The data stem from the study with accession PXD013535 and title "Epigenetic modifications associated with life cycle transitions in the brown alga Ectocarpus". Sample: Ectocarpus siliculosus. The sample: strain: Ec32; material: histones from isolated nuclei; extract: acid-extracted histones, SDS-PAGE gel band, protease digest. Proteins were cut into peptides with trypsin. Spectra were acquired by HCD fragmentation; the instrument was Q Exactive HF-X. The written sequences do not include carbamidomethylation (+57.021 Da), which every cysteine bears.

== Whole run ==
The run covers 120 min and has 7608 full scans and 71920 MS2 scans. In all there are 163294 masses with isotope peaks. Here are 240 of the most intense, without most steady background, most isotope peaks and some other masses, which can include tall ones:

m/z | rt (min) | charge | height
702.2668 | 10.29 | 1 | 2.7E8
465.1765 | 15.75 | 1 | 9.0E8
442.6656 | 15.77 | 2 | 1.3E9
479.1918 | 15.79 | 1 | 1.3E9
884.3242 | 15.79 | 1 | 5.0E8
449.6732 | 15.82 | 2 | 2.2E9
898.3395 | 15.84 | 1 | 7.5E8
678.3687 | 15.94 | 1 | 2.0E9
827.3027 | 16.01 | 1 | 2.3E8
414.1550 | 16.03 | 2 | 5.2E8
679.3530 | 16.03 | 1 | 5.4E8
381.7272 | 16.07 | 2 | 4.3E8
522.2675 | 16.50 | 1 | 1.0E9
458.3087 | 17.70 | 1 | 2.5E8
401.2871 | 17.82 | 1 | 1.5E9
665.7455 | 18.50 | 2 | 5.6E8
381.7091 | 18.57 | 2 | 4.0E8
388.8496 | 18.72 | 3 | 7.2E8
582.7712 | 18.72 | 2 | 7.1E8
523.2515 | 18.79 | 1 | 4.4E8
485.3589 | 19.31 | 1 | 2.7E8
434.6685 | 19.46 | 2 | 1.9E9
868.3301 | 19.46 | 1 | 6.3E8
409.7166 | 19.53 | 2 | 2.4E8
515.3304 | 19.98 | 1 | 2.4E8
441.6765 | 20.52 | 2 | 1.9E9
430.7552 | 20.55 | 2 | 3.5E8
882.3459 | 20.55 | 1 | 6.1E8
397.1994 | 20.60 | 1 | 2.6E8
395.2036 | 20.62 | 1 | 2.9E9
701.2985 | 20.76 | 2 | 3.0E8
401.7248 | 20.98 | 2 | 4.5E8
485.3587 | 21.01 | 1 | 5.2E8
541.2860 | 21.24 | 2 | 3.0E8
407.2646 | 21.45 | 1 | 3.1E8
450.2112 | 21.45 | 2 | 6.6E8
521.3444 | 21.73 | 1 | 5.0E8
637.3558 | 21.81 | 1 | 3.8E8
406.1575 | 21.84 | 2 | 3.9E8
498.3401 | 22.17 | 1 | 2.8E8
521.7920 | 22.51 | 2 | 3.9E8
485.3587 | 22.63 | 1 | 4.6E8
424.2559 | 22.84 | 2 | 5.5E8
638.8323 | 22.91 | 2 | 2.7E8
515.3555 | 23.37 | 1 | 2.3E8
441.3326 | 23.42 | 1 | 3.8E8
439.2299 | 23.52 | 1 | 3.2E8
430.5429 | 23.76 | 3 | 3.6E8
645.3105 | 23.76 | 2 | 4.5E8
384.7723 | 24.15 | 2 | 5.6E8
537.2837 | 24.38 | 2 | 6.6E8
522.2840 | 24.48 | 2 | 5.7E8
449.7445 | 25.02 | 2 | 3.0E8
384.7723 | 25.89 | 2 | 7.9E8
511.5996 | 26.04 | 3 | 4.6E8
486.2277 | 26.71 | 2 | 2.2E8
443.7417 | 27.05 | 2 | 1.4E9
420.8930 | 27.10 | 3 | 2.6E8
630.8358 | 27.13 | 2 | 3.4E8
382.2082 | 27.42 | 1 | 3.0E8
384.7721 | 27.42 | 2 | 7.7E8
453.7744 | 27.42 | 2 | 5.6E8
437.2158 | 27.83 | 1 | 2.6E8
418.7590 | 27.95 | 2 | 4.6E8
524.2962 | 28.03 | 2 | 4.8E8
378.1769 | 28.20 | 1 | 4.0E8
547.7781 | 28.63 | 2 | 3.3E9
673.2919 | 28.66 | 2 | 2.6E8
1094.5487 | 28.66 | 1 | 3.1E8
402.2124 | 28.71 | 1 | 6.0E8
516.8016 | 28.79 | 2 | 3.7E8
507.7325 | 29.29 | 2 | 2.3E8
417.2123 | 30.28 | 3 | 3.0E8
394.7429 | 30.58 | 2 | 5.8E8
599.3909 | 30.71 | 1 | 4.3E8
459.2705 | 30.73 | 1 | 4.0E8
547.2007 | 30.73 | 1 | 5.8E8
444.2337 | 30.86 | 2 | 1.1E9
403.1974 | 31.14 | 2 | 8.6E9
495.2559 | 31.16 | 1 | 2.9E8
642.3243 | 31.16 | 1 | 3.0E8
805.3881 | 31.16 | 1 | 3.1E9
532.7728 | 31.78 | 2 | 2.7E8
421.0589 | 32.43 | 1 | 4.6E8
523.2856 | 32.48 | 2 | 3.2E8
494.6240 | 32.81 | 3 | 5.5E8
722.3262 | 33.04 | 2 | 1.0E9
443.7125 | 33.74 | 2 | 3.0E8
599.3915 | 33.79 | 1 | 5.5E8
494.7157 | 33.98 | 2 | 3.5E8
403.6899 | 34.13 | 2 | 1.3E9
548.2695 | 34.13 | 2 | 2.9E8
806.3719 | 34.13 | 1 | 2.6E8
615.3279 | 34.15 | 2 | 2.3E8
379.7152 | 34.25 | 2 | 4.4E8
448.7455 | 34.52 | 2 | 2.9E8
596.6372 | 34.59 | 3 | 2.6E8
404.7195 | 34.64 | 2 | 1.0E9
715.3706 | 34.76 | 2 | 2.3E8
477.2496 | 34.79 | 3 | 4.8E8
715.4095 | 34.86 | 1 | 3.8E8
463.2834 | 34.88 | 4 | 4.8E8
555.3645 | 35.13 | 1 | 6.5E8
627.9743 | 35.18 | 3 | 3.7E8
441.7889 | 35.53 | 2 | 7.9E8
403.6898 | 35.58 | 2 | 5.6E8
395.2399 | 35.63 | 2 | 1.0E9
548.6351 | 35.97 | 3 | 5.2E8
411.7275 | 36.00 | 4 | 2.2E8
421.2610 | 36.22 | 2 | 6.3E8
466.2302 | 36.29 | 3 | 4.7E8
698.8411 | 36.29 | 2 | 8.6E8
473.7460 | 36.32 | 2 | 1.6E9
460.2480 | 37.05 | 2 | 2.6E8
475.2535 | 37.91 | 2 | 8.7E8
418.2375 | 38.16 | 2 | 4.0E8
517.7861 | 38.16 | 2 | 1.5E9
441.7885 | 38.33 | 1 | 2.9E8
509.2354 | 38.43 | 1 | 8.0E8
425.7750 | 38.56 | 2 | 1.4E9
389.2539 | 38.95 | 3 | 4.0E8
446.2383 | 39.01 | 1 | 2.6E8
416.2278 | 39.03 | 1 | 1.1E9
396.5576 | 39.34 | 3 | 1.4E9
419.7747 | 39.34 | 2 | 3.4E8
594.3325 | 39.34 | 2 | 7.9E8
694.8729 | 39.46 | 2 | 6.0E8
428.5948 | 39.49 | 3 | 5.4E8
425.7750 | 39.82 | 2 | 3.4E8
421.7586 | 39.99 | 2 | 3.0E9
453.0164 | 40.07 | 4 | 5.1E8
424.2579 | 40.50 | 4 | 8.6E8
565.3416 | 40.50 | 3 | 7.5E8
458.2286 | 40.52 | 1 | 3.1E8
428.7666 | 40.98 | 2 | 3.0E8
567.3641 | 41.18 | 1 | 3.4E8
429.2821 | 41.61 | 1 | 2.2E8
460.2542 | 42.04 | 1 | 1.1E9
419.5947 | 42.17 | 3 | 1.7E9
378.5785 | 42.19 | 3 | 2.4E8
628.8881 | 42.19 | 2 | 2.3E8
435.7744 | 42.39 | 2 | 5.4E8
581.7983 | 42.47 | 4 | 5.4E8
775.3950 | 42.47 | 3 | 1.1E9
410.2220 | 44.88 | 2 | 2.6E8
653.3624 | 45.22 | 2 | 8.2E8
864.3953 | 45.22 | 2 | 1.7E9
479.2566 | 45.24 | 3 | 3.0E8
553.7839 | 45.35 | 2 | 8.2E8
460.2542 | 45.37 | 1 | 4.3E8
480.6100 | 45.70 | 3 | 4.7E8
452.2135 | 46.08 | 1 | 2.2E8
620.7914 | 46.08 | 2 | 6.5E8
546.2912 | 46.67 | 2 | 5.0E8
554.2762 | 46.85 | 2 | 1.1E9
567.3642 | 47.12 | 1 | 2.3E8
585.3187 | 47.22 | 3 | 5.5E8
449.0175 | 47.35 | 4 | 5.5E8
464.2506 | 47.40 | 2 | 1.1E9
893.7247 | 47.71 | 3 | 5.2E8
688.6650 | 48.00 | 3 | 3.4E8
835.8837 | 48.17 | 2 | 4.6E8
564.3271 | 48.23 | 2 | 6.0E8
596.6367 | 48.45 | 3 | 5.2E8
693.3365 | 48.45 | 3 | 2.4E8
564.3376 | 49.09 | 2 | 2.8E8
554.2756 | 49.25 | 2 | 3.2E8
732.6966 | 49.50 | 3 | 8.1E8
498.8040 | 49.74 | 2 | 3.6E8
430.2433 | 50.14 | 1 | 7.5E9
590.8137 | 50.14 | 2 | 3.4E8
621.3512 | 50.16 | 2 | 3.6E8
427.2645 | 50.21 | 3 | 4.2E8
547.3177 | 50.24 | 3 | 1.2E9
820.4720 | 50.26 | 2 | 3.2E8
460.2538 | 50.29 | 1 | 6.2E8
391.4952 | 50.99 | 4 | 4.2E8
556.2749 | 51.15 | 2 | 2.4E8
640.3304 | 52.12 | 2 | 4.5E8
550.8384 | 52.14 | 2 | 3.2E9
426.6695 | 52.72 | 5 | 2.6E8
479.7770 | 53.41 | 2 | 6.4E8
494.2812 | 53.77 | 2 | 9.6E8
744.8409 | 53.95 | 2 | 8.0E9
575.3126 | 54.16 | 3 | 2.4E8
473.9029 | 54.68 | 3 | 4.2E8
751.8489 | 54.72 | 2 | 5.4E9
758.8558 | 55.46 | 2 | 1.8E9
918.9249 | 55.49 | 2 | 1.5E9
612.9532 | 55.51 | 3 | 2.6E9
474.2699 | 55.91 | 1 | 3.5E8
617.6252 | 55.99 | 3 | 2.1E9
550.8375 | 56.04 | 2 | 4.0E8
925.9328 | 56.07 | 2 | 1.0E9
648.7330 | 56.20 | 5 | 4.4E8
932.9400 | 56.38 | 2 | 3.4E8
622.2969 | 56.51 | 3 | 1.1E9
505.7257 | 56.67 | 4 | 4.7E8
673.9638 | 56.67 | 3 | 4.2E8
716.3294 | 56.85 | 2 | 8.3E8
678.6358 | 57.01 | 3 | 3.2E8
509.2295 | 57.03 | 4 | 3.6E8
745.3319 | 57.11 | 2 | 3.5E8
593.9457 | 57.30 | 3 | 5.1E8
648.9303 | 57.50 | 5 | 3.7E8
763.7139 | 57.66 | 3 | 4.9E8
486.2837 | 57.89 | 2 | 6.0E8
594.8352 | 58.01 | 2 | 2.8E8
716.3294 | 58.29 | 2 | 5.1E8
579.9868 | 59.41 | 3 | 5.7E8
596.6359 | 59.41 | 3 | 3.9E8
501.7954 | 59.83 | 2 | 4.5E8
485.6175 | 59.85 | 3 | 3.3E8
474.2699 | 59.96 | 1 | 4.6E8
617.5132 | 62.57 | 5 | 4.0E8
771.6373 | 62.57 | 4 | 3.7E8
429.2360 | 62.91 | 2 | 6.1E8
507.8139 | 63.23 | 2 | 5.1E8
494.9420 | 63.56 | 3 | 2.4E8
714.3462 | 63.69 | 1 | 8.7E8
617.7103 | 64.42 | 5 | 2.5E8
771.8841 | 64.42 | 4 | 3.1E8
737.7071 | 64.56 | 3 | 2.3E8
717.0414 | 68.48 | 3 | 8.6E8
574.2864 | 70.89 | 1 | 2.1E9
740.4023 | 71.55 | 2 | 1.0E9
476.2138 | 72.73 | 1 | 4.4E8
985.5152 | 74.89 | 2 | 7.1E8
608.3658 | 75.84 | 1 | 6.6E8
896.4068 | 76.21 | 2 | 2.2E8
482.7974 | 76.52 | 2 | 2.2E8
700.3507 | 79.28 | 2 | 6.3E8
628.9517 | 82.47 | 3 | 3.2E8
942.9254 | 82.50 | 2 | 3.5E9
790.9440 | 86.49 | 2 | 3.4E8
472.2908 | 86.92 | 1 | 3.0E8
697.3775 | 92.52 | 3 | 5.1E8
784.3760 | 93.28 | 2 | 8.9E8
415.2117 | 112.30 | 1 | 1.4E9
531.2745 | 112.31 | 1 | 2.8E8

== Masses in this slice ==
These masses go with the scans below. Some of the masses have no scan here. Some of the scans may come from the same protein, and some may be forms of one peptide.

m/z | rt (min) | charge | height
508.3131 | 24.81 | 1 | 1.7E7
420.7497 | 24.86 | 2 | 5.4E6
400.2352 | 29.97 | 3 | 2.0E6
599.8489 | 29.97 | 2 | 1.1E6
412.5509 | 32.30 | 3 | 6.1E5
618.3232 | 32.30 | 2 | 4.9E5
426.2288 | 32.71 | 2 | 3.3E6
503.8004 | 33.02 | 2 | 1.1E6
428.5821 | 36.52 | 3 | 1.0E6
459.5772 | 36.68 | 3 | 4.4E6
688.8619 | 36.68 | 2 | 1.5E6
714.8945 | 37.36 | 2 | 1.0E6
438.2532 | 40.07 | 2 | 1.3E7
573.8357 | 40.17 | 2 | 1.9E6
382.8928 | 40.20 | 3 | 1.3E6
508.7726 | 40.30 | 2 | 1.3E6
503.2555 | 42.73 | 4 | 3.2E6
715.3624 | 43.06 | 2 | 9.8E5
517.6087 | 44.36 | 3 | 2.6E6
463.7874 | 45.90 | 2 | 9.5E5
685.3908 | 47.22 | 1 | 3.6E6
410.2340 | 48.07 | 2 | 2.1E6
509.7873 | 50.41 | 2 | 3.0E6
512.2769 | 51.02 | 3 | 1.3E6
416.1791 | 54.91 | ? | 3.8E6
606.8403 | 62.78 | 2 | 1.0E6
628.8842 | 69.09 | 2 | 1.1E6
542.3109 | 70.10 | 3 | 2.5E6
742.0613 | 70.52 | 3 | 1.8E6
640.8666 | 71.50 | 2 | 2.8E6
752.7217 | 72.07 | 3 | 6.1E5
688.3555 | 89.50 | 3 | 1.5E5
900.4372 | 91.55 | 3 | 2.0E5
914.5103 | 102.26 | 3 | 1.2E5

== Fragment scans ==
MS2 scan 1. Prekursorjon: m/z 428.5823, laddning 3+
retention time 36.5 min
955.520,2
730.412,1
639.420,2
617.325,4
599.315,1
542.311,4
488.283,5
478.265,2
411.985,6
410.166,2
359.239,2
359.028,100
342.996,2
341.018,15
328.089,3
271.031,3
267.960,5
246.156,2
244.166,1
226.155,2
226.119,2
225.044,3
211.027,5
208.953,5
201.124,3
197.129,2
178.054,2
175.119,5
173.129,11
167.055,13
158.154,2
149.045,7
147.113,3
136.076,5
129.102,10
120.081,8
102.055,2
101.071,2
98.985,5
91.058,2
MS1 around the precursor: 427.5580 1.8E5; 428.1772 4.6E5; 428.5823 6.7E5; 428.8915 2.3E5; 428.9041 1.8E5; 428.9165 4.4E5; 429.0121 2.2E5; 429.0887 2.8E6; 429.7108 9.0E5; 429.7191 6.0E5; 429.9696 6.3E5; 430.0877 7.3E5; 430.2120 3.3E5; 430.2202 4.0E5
Assignments: none
Proposed sequence: not identified

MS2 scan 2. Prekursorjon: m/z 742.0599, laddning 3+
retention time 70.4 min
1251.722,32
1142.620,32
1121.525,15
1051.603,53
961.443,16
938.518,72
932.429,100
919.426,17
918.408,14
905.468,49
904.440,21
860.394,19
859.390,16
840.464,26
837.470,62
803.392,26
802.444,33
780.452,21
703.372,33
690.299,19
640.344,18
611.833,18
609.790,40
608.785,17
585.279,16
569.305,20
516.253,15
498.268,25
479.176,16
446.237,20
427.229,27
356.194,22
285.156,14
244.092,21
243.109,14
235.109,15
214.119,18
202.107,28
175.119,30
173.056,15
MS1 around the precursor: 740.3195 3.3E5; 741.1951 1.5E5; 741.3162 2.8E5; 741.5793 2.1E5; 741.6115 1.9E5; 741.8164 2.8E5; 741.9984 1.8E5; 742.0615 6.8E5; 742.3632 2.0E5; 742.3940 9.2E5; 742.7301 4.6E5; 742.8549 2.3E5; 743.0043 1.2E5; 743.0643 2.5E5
Assignments:
  175.119 y1
  446.237 y4
  703.372 y7
  802.444 y8
  1142.620 y12
  214.119 b3
  285.156 b4
  356.194 b5
  427.229 b6
  498.268 b7
  569.305 b8
  640.344 b9
Proposed sequence: AAAAAAAAAAAAAASPGSVVGSLPSSR [0.90]

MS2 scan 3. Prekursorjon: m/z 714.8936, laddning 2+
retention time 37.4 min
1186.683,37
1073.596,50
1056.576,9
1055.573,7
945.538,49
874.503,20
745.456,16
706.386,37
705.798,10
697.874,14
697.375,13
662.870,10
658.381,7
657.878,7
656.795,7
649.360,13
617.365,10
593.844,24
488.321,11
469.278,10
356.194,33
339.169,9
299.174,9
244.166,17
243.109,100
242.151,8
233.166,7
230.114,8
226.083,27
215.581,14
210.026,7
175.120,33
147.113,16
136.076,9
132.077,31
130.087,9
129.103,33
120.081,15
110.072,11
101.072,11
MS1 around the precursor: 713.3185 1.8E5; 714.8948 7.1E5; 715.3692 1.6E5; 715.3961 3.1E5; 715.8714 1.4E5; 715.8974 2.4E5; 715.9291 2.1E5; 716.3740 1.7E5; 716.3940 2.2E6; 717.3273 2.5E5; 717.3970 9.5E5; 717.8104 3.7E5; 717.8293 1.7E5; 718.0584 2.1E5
Assignments:
  175.120 y1
  488.321 y4
  617.365 y5
  745.456 y6
  874.503 y7
  945.538 y8
  1073.596 y9
  1186.683 y10
  593.844 y10++
  657.878 y11++
  243.109 b2
  356.194 b3
  1056.576 y9-NH3
  649.360 y11-NH3++
  226.083 b2-NH3
  339.169 b3-NH3
  706.386 parent-NH3++
  242.151 QL internal
  101.072 imm(Q)
  658.381 y11++ isotope
Proposed sequence: NQLQAEKESLLR [0.99]

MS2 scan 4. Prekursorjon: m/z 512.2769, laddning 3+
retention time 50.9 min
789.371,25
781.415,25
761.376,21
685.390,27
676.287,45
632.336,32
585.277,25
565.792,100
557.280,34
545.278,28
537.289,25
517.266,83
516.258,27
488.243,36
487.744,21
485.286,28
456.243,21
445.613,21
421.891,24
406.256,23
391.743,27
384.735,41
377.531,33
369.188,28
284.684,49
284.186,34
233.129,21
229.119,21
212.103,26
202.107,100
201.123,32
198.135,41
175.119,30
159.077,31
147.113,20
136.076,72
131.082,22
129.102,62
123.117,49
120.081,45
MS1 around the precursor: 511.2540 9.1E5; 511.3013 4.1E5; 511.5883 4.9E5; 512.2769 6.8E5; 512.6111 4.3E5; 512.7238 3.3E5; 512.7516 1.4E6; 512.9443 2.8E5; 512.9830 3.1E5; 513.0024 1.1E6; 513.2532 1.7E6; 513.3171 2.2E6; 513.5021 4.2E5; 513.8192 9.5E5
Assignments:
  175.119 y1
  537.289 y4
  781.415 y6
  421.891 y11+++
  159.077 b2
  632.336 b12++
  131.082 a2
Proposed sequence: SALPNASIMLHQPR [0.90]

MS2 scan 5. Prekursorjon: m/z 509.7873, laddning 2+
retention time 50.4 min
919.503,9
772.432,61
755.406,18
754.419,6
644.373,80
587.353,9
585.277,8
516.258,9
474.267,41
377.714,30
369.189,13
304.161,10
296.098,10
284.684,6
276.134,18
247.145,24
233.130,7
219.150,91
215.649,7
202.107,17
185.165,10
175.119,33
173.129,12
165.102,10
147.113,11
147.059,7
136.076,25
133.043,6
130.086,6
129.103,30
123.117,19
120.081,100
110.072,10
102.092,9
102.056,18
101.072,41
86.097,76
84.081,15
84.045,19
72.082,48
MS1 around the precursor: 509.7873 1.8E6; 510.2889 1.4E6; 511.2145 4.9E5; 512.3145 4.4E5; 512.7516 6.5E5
Assignments:
  175.119 y1
  304.161 y2
  474.267 y4
  587.353 y5
  644.373 y6
  772.432 y7
  919.503 y8
  247.145 b2
  754.419 y7-H2O
  755.406 y7-NH3
  377.714 y7-H2O++
  219.150 a2
  276.134 FQ internal
  72.082 imm(V)
  84.045 imm(E-H2O)
  86.097 imm(L/I)
  101.072 imm(Q)
  102.056 imm(E)
  120.081 imm(F)
Proposed sequence: VFQGIGIER [0.99]

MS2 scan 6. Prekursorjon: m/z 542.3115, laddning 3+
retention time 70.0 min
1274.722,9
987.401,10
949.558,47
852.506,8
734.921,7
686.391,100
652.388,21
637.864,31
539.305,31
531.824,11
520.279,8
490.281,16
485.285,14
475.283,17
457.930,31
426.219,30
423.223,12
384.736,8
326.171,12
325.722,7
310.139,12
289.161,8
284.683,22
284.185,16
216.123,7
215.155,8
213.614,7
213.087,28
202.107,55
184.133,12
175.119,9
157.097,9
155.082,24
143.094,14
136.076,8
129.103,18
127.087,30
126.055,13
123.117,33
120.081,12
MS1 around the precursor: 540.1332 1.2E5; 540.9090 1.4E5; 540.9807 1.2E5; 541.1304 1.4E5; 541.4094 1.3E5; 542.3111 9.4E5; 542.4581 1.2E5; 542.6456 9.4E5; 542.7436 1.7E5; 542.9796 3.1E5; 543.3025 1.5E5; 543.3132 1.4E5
Assignments:
  175.119 y1
  289.161 y2
  426.219 y3
  213.614 y3++
  539.305 y4
  652.388 y5
  852.506 y7
  949.558 y8
  475.283 y8++
  531.824 y9++
  1274.722 y11
  637.864 y11++
  686.391 y12++
  457.930 y12+++
  734.921 y13++
  490.281 y13+++
  157.097 b2
  129.103 a2
  127.087 GP-CO internal
  155.082 GP internal
  213.087 PD internal
  310.139 PPD internal
  326.171 PDL internal
  423.223 PPDL internal
  520.279 PPPDL internal
Proposed sequence: VGPPPDLPSLLLHNR [0.99]

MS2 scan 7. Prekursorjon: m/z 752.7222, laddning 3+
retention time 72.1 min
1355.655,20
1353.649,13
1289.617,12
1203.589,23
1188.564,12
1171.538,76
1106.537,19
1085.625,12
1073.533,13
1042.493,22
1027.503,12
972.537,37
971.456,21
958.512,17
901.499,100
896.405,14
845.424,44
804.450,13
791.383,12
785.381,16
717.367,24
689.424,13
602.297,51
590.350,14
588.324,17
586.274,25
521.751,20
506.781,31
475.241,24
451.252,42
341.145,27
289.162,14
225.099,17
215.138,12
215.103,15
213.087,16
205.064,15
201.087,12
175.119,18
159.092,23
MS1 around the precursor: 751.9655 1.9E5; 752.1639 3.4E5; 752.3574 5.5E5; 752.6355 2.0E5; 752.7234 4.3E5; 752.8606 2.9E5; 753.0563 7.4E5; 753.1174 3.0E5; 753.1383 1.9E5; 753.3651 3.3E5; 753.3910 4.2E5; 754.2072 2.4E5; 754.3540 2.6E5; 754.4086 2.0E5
Assignments:
  590.350 y6
  689.424 y7
  804.450 y8
  901.499 y9
  451.252 y9++
  972.537 y10
  1085.625 y11
  785.381 b7
  971.456 b8
  1042.493 b9
  521.751 b9++
  1171.538 b10
  586.274 b10++
  1355.655 b12
  215.138 a2
  201.087 AE internal
  213.087 PD internal
  159.092 imm(W)
Proposed sequence: LEEREGAWAEIAPDVATIASK [0.90]
Another precursor seems to contribute: VDTDDIQELWNR (2+), giving y1 175.119, b2 215.103, y2 289.162, y3 475.241, y4 588.324, y5 717.367, y6 845.424, y7 958.512, y8 1073.533, y9 1188.564, y10 1289.617

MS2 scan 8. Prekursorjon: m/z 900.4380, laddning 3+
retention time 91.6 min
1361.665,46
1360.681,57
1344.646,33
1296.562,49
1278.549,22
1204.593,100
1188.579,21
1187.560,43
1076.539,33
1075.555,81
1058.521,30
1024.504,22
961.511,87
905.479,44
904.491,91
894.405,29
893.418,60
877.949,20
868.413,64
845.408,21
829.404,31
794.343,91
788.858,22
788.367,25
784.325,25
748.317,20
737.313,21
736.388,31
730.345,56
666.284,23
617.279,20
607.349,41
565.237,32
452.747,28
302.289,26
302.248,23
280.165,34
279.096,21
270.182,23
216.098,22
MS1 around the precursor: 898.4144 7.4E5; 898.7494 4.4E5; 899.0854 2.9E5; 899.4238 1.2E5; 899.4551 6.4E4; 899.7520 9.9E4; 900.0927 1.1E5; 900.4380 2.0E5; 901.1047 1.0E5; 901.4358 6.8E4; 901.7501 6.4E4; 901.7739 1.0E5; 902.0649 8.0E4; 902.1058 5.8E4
Assignments:
  607.349 y5
  736.388 y6
  904.491 y8
  452.747 y8++
  961.511 y9
  1075.555 y10
  1204.593 y11
  1360.681 y13
  748.317 b7
  1058.521 y10-NH3
  1187.560 y11-NH3
  829.404 y16-H2O++
  894.405 parent-NH3+++
Proposed sequence: MDSETLAAFGSEVGVENGPAEFTALR selected as M+1 [0.90]

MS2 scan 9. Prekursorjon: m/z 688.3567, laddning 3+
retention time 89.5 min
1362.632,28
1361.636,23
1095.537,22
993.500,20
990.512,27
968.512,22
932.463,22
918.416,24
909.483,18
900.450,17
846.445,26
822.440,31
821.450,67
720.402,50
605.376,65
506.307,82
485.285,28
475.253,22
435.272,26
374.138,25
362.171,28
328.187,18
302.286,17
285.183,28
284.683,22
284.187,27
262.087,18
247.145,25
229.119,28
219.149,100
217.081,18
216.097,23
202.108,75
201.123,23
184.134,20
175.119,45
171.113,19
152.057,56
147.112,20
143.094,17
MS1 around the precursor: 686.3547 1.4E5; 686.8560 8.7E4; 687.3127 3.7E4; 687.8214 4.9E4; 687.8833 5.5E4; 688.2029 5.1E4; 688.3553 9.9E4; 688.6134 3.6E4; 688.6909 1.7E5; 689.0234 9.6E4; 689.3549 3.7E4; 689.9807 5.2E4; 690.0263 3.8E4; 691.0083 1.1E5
Assignments:
  175.119 y1
  435.272 y3
  506.307 y4
  605.376 y5
  720.402 y6
  821.450 y7
  968.512 y8
  1361.636 y11
  247.145 b2
  362.171 b3
  475.253 b4
  932.463 b8
  1095.537 b9
  900.450 y15-NH3++
  219.149 a2
  171.113 VA internal
  201.123 DL-CO internal
  217.081 TD internal
  229.119 DL internal
  328.187 VDL internal
  1362.632 y11 isotope
Proposed sequence: FVDLVKDDYFTDVALFR [0.99]

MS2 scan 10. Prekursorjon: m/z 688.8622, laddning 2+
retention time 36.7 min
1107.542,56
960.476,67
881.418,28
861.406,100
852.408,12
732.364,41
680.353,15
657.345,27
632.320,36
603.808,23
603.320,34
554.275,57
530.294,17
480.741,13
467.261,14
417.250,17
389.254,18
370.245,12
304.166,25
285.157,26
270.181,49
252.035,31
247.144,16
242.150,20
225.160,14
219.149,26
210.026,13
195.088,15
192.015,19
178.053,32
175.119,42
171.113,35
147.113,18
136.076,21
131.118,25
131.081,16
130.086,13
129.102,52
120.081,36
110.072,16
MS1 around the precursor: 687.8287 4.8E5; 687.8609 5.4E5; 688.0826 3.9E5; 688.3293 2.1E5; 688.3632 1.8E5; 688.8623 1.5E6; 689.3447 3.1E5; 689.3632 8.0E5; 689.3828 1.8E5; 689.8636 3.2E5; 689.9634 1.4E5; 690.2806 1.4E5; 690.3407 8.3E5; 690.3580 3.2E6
Assignments:
  175.119 y1
  603.320 y5
  732.364 y6
  861.406 y7
  960.476 y8
  480.741 y8++
  1107.542 y9
  554.275 y9++
  603.808 y10++
  632.320 y11++
  171.113 b2
  270.181 b3
  417.250 b4
  389.254 a4
  680.353 parent-NH3++
  219.149 VF-CO internal
  247.144 VF internal
  304.166 GVF internal
  120.081 imm(F)
Proposed sequence: IGVFVEEGNKER [0.99]

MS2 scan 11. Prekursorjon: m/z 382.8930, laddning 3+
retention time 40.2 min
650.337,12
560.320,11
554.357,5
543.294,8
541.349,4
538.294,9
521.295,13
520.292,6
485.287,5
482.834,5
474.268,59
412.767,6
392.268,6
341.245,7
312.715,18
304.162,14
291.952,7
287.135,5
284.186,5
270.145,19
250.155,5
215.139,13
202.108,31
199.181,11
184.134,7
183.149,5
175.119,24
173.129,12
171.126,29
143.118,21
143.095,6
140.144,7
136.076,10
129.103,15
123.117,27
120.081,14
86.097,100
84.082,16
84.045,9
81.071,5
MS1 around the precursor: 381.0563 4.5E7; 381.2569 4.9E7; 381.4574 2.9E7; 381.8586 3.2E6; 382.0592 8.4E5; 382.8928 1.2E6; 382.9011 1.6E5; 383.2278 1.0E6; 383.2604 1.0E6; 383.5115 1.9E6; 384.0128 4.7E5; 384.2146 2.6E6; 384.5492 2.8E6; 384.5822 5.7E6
Compared with scan 5, this peptide measures about 128.10 Da heavier. Recurring here: that scan's y1, y2 and y4.
Assignments:
  175.119 y1
  304.162 y2
  474.268 y4
  560.320 b5
  287.135 y2-NH3
  485.287 b4-H2O
  543.294 b5-NH3
  84.045 imm(E-H2O)
  84.082 imm(K-NH3)
  86.097 imm(L/I)
  120.081 imm(F)
Proposed sequence: KVFQGIGIER [0.90]

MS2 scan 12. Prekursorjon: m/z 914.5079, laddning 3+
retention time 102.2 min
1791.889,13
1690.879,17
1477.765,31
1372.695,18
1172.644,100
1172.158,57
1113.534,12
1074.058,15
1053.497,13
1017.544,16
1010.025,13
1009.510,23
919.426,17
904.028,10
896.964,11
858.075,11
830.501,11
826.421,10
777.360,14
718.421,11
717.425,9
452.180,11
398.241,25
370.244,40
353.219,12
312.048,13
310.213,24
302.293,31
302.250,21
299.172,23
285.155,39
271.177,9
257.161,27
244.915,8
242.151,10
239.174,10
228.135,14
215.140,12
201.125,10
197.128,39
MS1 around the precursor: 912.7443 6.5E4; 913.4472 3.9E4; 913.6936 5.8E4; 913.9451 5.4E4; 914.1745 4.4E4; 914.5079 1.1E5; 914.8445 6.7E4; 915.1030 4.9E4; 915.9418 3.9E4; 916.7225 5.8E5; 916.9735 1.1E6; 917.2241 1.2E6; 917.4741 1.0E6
Assignments:
  717.425 y6
  830.501 y7
  1477.765 y12
  1690.879 y14
  1017.544 y17++
  1172.158 y20++
  242.151 b3
  299.172 b4
  398.241 b5
  271.177 y2-NH3
  370.244 a5
  285.155 AGGV internal
  310.213 PVI internal
  353.219 GVPV internal
Proposed sequence: LAGGVPVILETNVEEEFLLTAEKLR selected as M+1 [0.80]; else LAGGVPVILETN(deam)VEEEFLLTAEKLR [0.10]

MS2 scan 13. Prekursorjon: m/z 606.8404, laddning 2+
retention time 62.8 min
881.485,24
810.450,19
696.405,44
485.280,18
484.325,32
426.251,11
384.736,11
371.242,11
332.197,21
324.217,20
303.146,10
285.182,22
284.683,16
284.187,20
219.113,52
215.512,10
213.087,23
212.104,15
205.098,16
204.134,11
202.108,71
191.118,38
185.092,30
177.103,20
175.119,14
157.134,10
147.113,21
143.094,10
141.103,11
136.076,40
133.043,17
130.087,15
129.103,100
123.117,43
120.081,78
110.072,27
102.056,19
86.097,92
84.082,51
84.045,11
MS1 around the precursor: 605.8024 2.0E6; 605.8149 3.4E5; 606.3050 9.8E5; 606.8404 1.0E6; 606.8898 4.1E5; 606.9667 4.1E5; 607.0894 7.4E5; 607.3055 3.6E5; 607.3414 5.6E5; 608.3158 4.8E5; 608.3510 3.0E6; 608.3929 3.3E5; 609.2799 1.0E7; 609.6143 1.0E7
Assignments:
  175.119 y1
  371.242 y3
  484.325 y4
  696.405 y6
  810.450 y7
  881.485 y8
  219.113 b2
  332.197 b3
  191.118 a2
  86.097 imm(L/I)
  120.081 imm(F)
Proposed sequence: AFLANPDLPVR [0.99]

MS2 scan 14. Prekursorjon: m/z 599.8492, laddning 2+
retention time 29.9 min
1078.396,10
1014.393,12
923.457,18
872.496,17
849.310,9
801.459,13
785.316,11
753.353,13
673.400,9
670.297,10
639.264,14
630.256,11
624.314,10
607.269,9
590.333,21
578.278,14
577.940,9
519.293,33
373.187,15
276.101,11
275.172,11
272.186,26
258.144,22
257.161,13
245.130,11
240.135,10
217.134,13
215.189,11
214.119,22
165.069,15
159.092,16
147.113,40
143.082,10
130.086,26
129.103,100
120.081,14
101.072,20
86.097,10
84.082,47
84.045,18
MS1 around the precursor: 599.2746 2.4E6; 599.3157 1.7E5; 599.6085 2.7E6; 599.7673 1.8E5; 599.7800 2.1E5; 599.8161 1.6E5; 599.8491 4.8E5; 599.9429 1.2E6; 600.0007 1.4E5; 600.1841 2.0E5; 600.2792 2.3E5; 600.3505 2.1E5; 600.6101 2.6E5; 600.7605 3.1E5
Assignments:
  147.113 y1
  673.400 y6
  801.459 y7
  872.496 y8
  143.082 b2
  214.119 b3
  129.103 y1-H2O
  130.086 y1-NH3
  84.045 imm(Q-NH3)
  84.082 imm(K-NH3)
  86.097 imm(L/I)
  101.072 imm(Q)
Proposed sequence: AAALAQAAIDRK [0.99]

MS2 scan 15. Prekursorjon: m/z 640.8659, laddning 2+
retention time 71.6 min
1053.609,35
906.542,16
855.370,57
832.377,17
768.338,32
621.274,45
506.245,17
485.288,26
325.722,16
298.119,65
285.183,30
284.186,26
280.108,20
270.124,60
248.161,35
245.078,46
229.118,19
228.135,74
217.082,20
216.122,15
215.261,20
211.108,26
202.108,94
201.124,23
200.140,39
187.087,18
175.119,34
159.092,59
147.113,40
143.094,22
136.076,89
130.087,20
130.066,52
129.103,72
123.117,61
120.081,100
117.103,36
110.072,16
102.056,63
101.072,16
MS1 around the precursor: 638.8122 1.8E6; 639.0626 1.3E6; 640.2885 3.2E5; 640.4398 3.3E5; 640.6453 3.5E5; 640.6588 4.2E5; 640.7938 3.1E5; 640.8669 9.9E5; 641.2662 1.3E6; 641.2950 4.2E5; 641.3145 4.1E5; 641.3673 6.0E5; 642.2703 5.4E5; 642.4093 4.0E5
Assignments:
  147.113 y1
  906.542 y8
  1053.609 y9
  228.135 b2
  129.103 y1-H2O
  130.087 y1-NH3
  201.124 y2-NH3
  211.108 b2-NH3
  200.140 a2
  101.072 imm(Q)
  102.056 imm(E)
  120.081 imm(F)
  136.076 imm(Y)
Proposed sequence: VQFYEGIILAK [0.90]

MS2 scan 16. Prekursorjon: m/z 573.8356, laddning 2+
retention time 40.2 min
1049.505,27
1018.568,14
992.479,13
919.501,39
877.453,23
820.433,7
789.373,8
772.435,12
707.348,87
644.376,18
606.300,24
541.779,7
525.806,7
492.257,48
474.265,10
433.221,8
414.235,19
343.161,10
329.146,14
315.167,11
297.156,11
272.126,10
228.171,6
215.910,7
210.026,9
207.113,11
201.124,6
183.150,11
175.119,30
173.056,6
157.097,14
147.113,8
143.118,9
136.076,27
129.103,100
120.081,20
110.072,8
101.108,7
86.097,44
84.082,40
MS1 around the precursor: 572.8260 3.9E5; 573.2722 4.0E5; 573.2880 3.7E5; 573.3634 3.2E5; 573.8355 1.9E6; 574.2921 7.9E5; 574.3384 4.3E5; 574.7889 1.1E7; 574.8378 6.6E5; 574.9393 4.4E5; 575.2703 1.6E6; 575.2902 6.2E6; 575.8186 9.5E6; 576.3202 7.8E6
Against scan 5, this peptide measures about 128.10 Da heavier. Shared peaks include scan 5's y1, y4, y6, y7 and y8.
Assignments:
  175.119 y1
  474.265 y4
  644.376 y6
  772.435 y7
  919.501 y8
  1018.568 y9
  228.171 b2
  101.108 a1
  84.082 imm(K-NH3)
  86.097 imm(L/I)
  120.081 imm(F)
Proposed sequence: KVFQGIGIER [0.99]

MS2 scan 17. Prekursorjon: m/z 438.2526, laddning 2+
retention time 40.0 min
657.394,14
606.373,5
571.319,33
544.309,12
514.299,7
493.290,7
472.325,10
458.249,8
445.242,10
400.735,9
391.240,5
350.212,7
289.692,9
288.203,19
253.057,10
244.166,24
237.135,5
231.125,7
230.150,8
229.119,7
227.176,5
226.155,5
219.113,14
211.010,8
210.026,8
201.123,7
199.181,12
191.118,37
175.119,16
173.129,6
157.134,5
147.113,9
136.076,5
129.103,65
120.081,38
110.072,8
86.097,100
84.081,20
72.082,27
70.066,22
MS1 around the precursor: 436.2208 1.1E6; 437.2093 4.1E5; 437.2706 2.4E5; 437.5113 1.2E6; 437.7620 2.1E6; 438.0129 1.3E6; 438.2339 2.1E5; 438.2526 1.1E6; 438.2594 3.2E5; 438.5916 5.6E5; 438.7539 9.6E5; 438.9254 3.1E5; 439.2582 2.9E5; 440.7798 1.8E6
Assignments:
  147.113 y1
  244.166 y2
  445.242 y4
  544.309 y5
  657.394 y6
  219.113 b2
  129.103 y1-H2O
  226.155 y2-H2O
  191.118 a2
  70.066 imm(P)
  72.082 imm(V)
  84.081 imm(K-NH3)
  86.097 imm(L/I)
  120.081 imm(F)
Proposed sequence: AFLVNSPK [0.99]
Another precursor seems to contribute: GKHVAILLDTKGPEIR (4+), giving y1 175.119, y2 288.203, b5 493.290, y4 514.299, y5 571.319, b6 606.373

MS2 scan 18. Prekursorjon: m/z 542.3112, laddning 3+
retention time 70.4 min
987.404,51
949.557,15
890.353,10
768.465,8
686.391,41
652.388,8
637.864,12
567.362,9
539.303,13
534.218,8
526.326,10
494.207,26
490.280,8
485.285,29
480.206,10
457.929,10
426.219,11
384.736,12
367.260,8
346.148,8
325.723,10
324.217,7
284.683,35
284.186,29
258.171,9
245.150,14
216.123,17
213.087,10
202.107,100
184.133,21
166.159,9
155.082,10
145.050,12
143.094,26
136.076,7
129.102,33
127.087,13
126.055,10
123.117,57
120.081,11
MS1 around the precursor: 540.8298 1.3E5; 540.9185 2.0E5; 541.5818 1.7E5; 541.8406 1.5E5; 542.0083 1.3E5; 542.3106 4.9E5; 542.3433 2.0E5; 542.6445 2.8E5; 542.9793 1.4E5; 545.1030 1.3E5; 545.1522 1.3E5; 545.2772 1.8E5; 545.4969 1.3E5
Same precursor as scan 6 and at about the same time. Recurring here: that scan's y3, y4, y5, y8, y11++, y12++, y12+++ and y13+++.
Assignments:
  426.219 y3
  539.303 y4
  652.388 y5
  949.557 y8
  637.864 y11++
  686.391 y12++
  457.929 y12+++
  490.280 y13+++
  129.102 a2
Proposed sequence: VGPPPDLPSLLLHNR [0.90]

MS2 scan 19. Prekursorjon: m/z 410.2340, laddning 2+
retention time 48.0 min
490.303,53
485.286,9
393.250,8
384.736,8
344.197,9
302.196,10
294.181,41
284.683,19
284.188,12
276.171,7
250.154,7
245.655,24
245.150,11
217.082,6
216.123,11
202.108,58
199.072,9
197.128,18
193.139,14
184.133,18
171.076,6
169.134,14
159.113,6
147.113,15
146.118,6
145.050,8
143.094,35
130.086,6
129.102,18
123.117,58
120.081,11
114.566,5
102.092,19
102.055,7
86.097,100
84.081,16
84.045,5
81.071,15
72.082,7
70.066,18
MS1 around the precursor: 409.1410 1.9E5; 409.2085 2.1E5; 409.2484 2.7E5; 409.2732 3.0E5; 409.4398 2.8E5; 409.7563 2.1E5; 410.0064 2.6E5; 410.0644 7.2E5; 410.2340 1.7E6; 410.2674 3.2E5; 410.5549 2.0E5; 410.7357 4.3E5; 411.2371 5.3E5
Assignments:
  147.113 y1
  294.181 y2
  393.250 y3
  490.303 y4
  245.655 y4++
  302.196 y5++
  217.082 b2
  129.102 y1-H2O
  130.086 y1-NH3
  276.171 y2-H2O
  199.072 b2-H2O
  102.055 a1
  169.134 PV-CO internal
  197.128 PV internal
  344.197 PVF internal
  70.066 imm(P)
  72.082 imm(V)
  84.045 imm(E-H2O)
  84.081 imm(K-NH3)
  86.097 imm(L/I)
  120.081 imm(F)
Proposed sequence: ESIPVFK [0.90]

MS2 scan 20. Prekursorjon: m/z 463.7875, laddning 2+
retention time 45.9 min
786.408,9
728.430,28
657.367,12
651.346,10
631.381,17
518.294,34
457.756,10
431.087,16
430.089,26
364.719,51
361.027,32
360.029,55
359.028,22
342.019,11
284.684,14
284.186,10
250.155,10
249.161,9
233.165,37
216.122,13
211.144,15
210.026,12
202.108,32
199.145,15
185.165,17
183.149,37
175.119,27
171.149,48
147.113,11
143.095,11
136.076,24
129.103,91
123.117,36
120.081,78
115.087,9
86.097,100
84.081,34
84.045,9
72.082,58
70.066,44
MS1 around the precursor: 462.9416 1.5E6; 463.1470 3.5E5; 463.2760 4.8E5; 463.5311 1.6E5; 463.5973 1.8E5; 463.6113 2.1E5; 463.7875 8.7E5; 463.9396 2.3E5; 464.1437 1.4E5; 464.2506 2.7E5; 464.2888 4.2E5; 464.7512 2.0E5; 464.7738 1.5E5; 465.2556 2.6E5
Assignments:
  175.119 y1
  518.294 y4
  631.381 y5
  728.430 y6
  364.719 y6++
  199.145 b2
  171.149 a2
  70.066 imm(P)
  72.082 imm(V)
  84.045 imm(E-H2O)
  86.097 imm(L/I)
Proposed sequence: VVPIETIR [0.95]

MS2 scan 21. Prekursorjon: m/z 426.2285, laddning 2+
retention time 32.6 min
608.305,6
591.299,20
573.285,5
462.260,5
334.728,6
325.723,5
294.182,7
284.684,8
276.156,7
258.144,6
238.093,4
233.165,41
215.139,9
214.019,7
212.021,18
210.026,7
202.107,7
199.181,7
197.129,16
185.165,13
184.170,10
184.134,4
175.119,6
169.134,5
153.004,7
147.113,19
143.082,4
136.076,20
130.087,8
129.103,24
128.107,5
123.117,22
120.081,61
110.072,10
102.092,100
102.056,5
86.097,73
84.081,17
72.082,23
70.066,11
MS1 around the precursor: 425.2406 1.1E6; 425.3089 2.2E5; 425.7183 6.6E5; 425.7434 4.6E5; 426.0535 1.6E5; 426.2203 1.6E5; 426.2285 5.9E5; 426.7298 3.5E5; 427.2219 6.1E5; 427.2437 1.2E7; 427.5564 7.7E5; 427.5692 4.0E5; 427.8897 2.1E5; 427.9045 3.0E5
Assignments:
  147.113 y1
  276.156 y2
  462.260 y4
  591.299 y5
  129.103 y1-H2O
  130.087 y1-NH3
  258.144 y2-H2O
  573.285 y5-H2O
  233.165 a2
  72.082 imm(V)
  84.081 imm(K-NH3)
  86.097 imm(L/I)
  102.056 imm(E)
  120.081 imm(F)
Proposed sequence: FIESVEK [0.98]

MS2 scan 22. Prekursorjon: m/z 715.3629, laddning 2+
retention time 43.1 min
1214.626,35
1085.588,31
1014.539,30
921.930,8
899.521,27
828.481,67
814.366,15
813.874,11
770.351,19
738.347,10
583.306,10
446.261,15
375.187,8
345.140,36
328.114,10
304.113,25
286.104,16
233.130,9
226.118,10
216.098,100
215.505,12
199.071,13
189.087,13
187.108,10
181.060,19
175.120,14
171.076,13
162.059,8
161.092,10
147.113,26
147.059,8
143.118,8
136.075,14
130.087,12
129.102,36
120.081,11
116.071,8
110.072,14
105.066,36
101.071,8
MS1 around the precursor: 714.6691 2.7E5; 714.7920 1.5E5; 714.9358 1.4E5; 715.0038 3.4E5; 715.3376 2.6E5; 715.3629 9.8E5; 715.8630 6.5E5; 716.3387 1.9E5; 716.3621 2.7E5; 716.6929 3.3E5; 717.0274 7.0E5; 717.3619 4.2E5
Assignments:
  147.113 y1
  446.261 y4
  828.481 y8
  899.521 y9
  1014.539 y10
  1085.588 y11
  1214.626 y12
  216.098 b2
  345.140 b3
  129.102 y1-H2O
  130.087 y1-NH3
  199.071 b2-NH3
  328.114 b3-NH3
  583.306 PATIAE internal
  101.071 imm(Q)
Proposed sequence: SQEADAPATIAEVK [0.99]

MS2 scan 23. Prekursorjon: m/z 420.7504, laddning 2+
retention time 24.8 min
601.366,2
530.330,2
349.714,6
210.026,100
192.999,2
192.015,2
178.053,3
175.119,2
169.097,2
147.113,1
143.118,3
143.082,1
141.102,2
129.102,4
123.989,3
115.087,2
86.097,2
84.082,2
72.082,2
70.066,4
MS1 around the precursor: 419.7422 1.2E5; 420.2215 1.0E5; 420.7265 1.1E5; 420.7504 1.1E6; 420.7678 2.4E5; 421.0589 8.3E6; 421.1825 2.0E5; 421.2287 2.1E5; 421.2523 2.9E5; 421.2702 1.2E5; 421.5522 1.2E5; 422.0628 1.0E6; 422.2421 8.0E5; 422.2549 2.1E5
Assignments:
  147.113 y1
  530.330 y5
  601.366 y6
  349.714 y7++
  143.082 b2
  129.102 y1-H2O
  115.087 a2
  70.066 imm(P)
  84.082 imm(K-NH3)
  86.097 imm(L/I)
Proposed sequence: AAPALAQAK [0.90]

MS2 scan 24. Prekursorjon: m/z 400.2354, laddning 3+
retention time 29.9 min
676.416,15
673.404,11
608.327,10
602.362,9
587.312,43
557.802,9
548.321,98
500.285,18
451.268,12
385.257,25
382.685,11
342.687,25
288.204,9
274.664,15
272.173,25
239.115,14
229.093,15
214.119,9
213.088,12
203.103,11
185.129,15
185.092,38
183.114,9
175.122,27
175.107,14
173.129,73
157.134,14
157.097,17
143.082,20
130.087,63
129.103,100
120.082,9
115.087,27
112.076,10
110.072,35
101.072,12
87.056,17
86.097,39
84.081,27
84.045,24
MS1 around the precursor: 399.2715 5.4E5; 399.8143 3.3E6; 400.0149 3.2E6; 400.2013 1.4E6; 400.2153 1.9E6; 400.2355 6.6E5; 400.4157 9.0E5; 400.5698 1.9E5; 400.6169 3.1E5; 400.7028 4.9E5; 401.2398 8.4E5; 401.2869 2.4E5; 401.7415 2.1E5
The same neutral mass as scan 14, in a different charge state and at about the same time. Recurring here: that scan's b2, b3 and y6.
Assignments:
  602.362 y5
  673.404 y6
  143.082 b2
  214.119 b3
  129.103 y1-H2O
  130.087 y1-NH3
  115.087 a2
  84.045 imm(Q-NH3)
  84.081 imm(K-NH3)
  86.097 imm(L/I)
  101.072 imm(Q)
Proposed sequence: AAALAQAAIDRK [0.90]

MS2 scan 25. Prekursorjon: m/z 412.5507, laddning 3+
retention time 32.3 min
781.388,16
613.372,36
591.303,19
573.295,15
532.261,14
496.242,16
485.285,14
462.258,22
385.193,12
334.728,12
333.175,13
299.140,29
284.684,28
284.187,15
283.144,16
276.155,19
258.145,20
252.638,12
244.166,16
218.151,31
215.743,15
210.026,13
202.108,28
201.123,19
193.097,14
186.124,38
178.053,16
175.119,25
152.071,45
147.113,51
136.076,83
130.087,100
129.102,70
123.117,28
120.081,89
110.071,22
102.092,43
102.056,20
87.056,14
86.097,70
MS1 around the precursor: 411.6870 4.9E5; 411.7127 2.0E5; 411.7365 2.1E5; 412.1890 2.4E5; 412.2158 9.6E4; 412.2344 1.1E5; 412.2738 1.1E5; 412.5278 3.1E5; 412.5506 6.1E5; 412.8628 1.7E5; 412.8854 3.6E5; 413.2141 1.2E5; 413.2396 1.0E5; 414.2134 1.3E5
Against scan 21, the neutral mass is about 384.19 Da heavier. Recurring here: that scan's y1, y2, y4 and y5.
Assignments:
  147.113 y1
  276.155 y2
  462.258 y4
  591.303 y5
  385.193 b3
  193.097 b3++
  532.261 b4
  129.102 y1-H2O
  130.087 y1-NH3
  258.145 y2-H2O
  573.295 y5-H2O
  87.056 a1
  86.097 imm(L/I)
  102.056 imm(E)
  120.081 imm(F)
Proposed sequence: NNRFIESVEK [0.99]

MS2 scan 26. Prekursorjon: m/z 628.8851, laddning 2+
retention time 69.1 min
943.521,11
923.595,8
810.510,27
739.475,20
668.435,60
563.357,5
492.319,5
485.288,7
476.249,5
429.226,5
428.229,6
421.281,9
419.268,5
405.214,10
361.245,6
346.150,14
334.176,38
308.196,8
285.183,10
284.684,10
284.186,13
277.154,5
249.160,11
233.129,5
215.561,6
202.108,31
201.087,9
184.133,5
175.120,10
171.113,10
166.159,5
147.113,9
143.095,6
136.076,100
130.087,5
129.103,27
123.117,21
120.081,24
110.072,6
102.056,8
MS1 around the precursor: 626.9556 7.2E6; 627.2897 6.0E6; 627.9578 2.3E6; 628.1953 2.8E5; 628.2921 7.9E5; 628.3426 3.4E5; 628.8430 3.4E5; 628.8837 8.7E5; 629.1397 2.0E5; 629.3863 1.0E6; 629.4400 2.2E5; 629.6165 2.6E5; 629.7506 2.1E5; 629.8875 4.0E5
Assignments:
  147.113 y1
  361.245 y3
  668.435 y6
  739.475 y7
  810.510 y8
  923.595 y9
  171.113 b2
  334.176 b3
  129.103 y1-H2O
  130.087 y1-NH3
  249.160 YL-CO internal
  277.154 YL internal
  308.196 PPI internal
  405.214 GYLA internal
  421.281 PPII internal
  136.076 imm(Y)
Proposed sequence: LGYLAAPPIITK [0.99]

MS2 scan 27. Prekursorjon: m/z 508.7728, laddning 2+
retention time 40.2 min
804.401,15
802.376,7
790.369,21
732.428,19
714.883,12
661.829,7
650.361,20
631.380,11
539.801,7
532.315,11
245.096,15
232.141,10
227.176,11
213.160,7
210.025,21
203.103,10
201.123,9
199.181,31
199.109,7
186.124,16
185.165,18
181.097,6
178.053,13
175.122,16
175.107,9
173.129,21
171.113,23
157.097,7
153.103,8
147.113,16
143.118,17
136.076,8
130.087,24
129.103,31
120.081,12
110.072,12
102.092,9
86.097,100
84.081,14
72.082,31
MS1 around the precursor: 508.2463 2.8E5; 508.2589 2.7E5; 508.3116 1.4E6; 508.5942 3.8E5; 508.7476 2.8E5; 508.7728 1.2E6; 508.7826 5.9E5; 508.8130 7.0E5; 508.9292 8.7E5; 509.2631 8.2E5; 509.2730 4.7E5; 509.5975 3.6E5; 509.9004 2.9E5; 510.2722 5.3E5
Assignments:
  147.113 y1
  129.103 y1-H2O
  130.087 y1-NH3
  201.123 y2-NH3
  84.081 imm(K-NH3)
Proposed sequence: KQAEEAAAAK [0.60]

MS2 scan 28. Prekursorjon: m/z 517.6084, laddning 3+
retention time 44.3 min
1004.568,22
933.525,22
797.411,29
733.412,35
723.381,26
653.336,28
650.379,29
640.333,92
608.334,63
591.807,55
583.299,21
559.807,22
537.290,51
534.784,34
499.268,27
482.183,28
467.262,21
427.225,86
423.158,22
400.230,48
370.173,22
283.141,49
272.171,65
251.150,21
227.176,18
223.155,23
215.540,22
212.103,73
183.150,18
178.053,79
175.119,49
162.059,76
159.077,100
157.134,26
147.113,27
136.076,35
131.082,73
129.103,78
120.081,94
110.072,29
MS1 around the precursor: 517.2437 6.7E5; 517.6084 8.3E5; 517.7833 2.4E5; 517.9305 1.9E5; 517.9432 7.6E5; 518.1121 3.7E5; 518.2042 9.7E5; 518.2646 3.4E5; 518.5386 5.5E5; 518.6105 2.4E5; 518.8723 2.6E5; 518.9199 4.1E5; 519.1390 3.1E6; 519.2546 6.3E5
Relative to scan 4, the neutral mass is about 15.99 Da heavier. The peaks in common include that scan's b2, y1 and y4. Shifted by that mass, divided by the ion's charge: that scan's b12++ to 640.333, y6 to 797.411, y11+++ to 427.225.
Assignments:
  175.119 y1
  272.171 y2
  400.230 y3
  537.290 y4
  650.379 y5
  797.411 y6
  499.268 y8++
  534.784 y9++
  591.807 y10++
  427.225 y11+++
  159.077 b2
  640.333 b12++
  733.412 y6-CH4SO
  933.525 y8-CH4SO
  1004.568 y9-CH4SO
  559.807 y10-CH4SO++
  583.299 y10-NH3++
  723.381 y13-H2O++
  131.082 a2
  212.103 PN internal
  223.155 LH-CO internal
  251.150 LH internal
  283.141 PNA internal
  370.173 PNAS internal
  110.072 imm(H)
Proposed sequence: SALPNASIM(ox)LHQPR [0.99]

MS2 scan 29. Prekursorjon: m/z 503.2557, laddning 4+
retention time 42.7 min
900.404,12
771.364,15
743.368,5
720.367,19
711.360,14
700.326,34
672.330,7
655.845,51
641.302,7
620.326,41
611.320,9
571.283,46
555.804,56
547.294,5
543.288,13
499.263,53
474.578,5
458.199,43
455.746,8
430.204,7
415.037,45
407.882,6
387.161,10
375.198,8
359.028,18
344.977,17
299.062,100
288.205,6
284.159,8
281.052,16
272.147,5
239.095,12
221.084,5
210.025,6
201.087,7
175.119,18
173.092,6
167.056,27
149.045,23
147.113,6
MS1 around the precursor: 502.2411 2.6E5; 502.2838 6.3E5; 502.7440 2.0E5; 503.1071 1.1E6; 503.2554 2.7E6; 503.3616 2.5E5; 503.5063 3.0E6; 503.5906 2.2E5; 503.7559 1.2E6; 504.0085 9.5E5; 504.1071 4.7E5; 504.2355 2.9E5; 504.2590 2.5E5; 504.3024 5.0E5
Assignments:
  175.119 y1
  375.198 y3
  641.302 y5
  455.746 y7++
  499.263 y8++
  555.804 y9++
  620.326 y10++
  655.845 y11++
  720.367 y12++
  387.161 b3
  458.199 b4
  571.283 b5
  700.326 b6
  771.364 b7
  900.404 b8
  547.294 y9-NH3++
  611.320 y10-H2O++
  711.360 y12-H2O++
  430.204 a4
  543.288 a5
  672.330 a6
  743.368 a7
  173.092 EA-CO internal
  201.087 EA internal
Proposed sequence: DRDALEAELSLRHEAER [0.99]

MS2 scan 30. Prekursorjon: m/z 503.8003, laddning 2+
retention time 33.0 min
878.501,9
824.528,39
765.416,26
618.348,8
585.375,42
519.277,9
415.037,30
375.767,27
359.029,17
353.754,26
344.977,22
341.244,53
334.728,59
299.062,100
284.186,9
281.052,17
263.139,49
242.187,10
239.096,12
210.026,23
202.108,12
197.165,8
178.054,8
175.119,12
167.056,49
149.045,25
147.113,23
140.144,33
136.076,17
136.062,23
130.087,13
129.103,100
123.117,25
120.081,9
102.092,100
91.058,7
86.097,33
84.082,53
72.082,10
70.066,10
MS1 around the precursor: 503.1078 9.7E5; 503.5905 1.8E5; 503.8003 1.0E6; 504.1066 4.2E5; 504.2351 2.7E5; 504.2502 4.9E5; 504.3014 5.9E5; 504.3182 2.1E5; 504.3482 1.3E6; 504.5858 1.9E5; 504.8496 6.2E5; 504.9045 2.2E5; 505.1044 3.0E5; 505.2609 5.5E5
Assignments:
  147.113 y1
  519.277 y5
  618.348 y6
  765.416 y7
  878.501 y8
  242.187 b2
  129.103 y1-H2O
  130.087 y1-NH3
  72.082 imm(V)
  84.082 imm(K-NH3)
  86.097 imm(L/I)
  120.081 imm(F)
Proposed sequence: KLFVGDTVK [0.90]

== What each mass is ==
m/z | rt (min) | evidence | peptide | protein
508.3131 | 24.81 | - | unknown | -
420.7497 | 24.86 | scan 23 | AAPALAQAK | TolA protein (D8LKJ5)
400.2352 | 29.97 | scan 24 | AAALAQAAIDRK | TolA protein (D8LKJ5)
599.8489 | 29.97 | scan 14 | AAALAQAAIDRK | TolA protein (D8LKJ5)
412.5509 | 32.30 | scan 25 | NNRFIESVEK | rpl19
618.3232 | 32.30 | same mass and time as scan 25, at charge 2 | NNRFIESVEK | rpl19
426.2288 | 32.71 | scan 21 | FIESVEK | rpl19
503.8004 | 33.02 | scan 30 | KLFVGDTVK | rpl19
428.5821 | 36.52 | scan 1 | unknown | -
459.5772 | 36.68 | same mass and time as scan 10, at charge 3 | IGVFVEEGNKER | rpl19
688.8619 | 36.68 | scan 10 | IGVFVEEGNKER | rpl19
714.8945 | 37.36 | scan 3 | NQLQAEKESLLR | Uncharacterized protein (D7G6V9)
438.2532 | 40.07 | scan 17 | AFLVNSPK | rpl19
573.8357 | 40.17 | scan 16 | KVFQGIGIER | rpl19
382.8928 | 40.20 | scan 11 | KVFQGIGIER | rpl19
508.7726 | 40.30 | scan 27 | KQAEEAAAAK (uncertain) | TolA protein (D8LKJ5), if the peptide is right
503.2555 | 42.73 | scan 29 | DRDALEAELSLRHEAER | Uncharacterized protein (D7G6V9)
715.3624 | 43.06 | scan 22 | SQEADAPATIAEVK | TolA protein (D8LKJ5)
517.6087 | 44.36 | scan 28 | SALPNASIM(ox)LHQPR | CLP
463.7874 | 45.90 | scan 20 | VVPIETIR | 41 kDa flavoprotein (D7G6I5)
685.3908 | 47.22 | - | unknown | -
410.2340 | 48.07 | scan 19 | ESIPVFK | TolA protein (D8LKJ5)
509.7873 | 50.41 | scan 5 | VFQGIGIER | rpl19
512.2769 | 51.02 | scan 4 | SALPNASIMLHQPR | CLP
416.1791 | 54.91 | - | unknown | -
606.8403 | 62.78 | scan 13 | AFLANPDLPVR | 41 kDa flavoprotein (D7G6I5)
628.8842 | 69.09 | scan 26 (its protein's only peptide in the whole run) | LGYLAAPPIITK | Aspartate Aminotransferase (D8LDX0) (rests on one peptide)
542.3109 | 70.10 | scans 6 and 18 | VGPPPDLPSLLLHNR | CLP
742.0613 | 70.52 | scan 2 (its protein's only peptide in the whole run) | AAAAAAAAAAAAAASPGSVVGSLPSSR | FAR1 domain-containing protein (D8LJ60) (rests on one peptide)
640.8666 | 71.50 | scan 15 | VQFYEGIILAK | rpl19
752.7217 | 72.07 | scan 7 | LEEREGAWAEIAPDVATIASK | TolA protein (D8LKJ5)
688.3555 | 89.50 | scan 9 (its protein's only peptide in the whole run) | FVDLVKDDYFTDVALFR | PPIase cyclophilin-type domain-containing protein (D7FJR7) (rests on one peptide)
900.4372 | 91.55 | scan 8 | MDSETLAAFGSEVGVENGPAEFTALR selected as M+1 | TolA protein (D8LKJ5)
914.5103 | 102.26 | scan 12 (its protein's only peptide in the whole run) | LAGGVPVILETNVEEEFLLTAEKLR selected as M+1 (uncertain) | Aspartate Aminotransferase (D8LDX0) (rests on one peptide)

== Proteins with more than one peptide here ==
- Scans 3 and 29: 2 peptides of Uncharacterized protein (Esi_0008_0044, D7G6V9). These scans cover residues 14-30 and 82-93 of its 199 residues.
- Scans 4, 6, 18 and 28: 2 peptides of ATP-dependent Clp protease proteolytic subunit (CLP, D7G416). These scans cover residues 107-121 and 215-228 of its 323 residues.
- Scans 5, 10, 11, 15, 16, 17, 21, 25 and 30: 8 peptides of Large ribosomal subunit protein bL19c (rpl19, D1J767). These scans cover residues 14-23, 32-63 and 76-93 of its 130 residues.
- Scans 7, 8, 14, 19, 22, 23 and 24: 6 peptides of TolA protein (Esi_0030_0106, D8LKJ5). These scans cover residues 77-97, 187-198, 642-650, 666-691 and 698-718 of its 723 residues. Scan 27 may belong here too.
- Scans 12 and 26: 2 peptides of Aspartate Aminotransferase (Esi_0128_0018, D8LDX0). These scans cover residues 201-225 and 317-328 of its 469 residues.
- Scans 13 and 20: 2 peptides of 41 kDa flavoprotein (Esi_0075_0046, D7G6I5). These scans cover residues 255-262 and 298-308 of its 339 residues.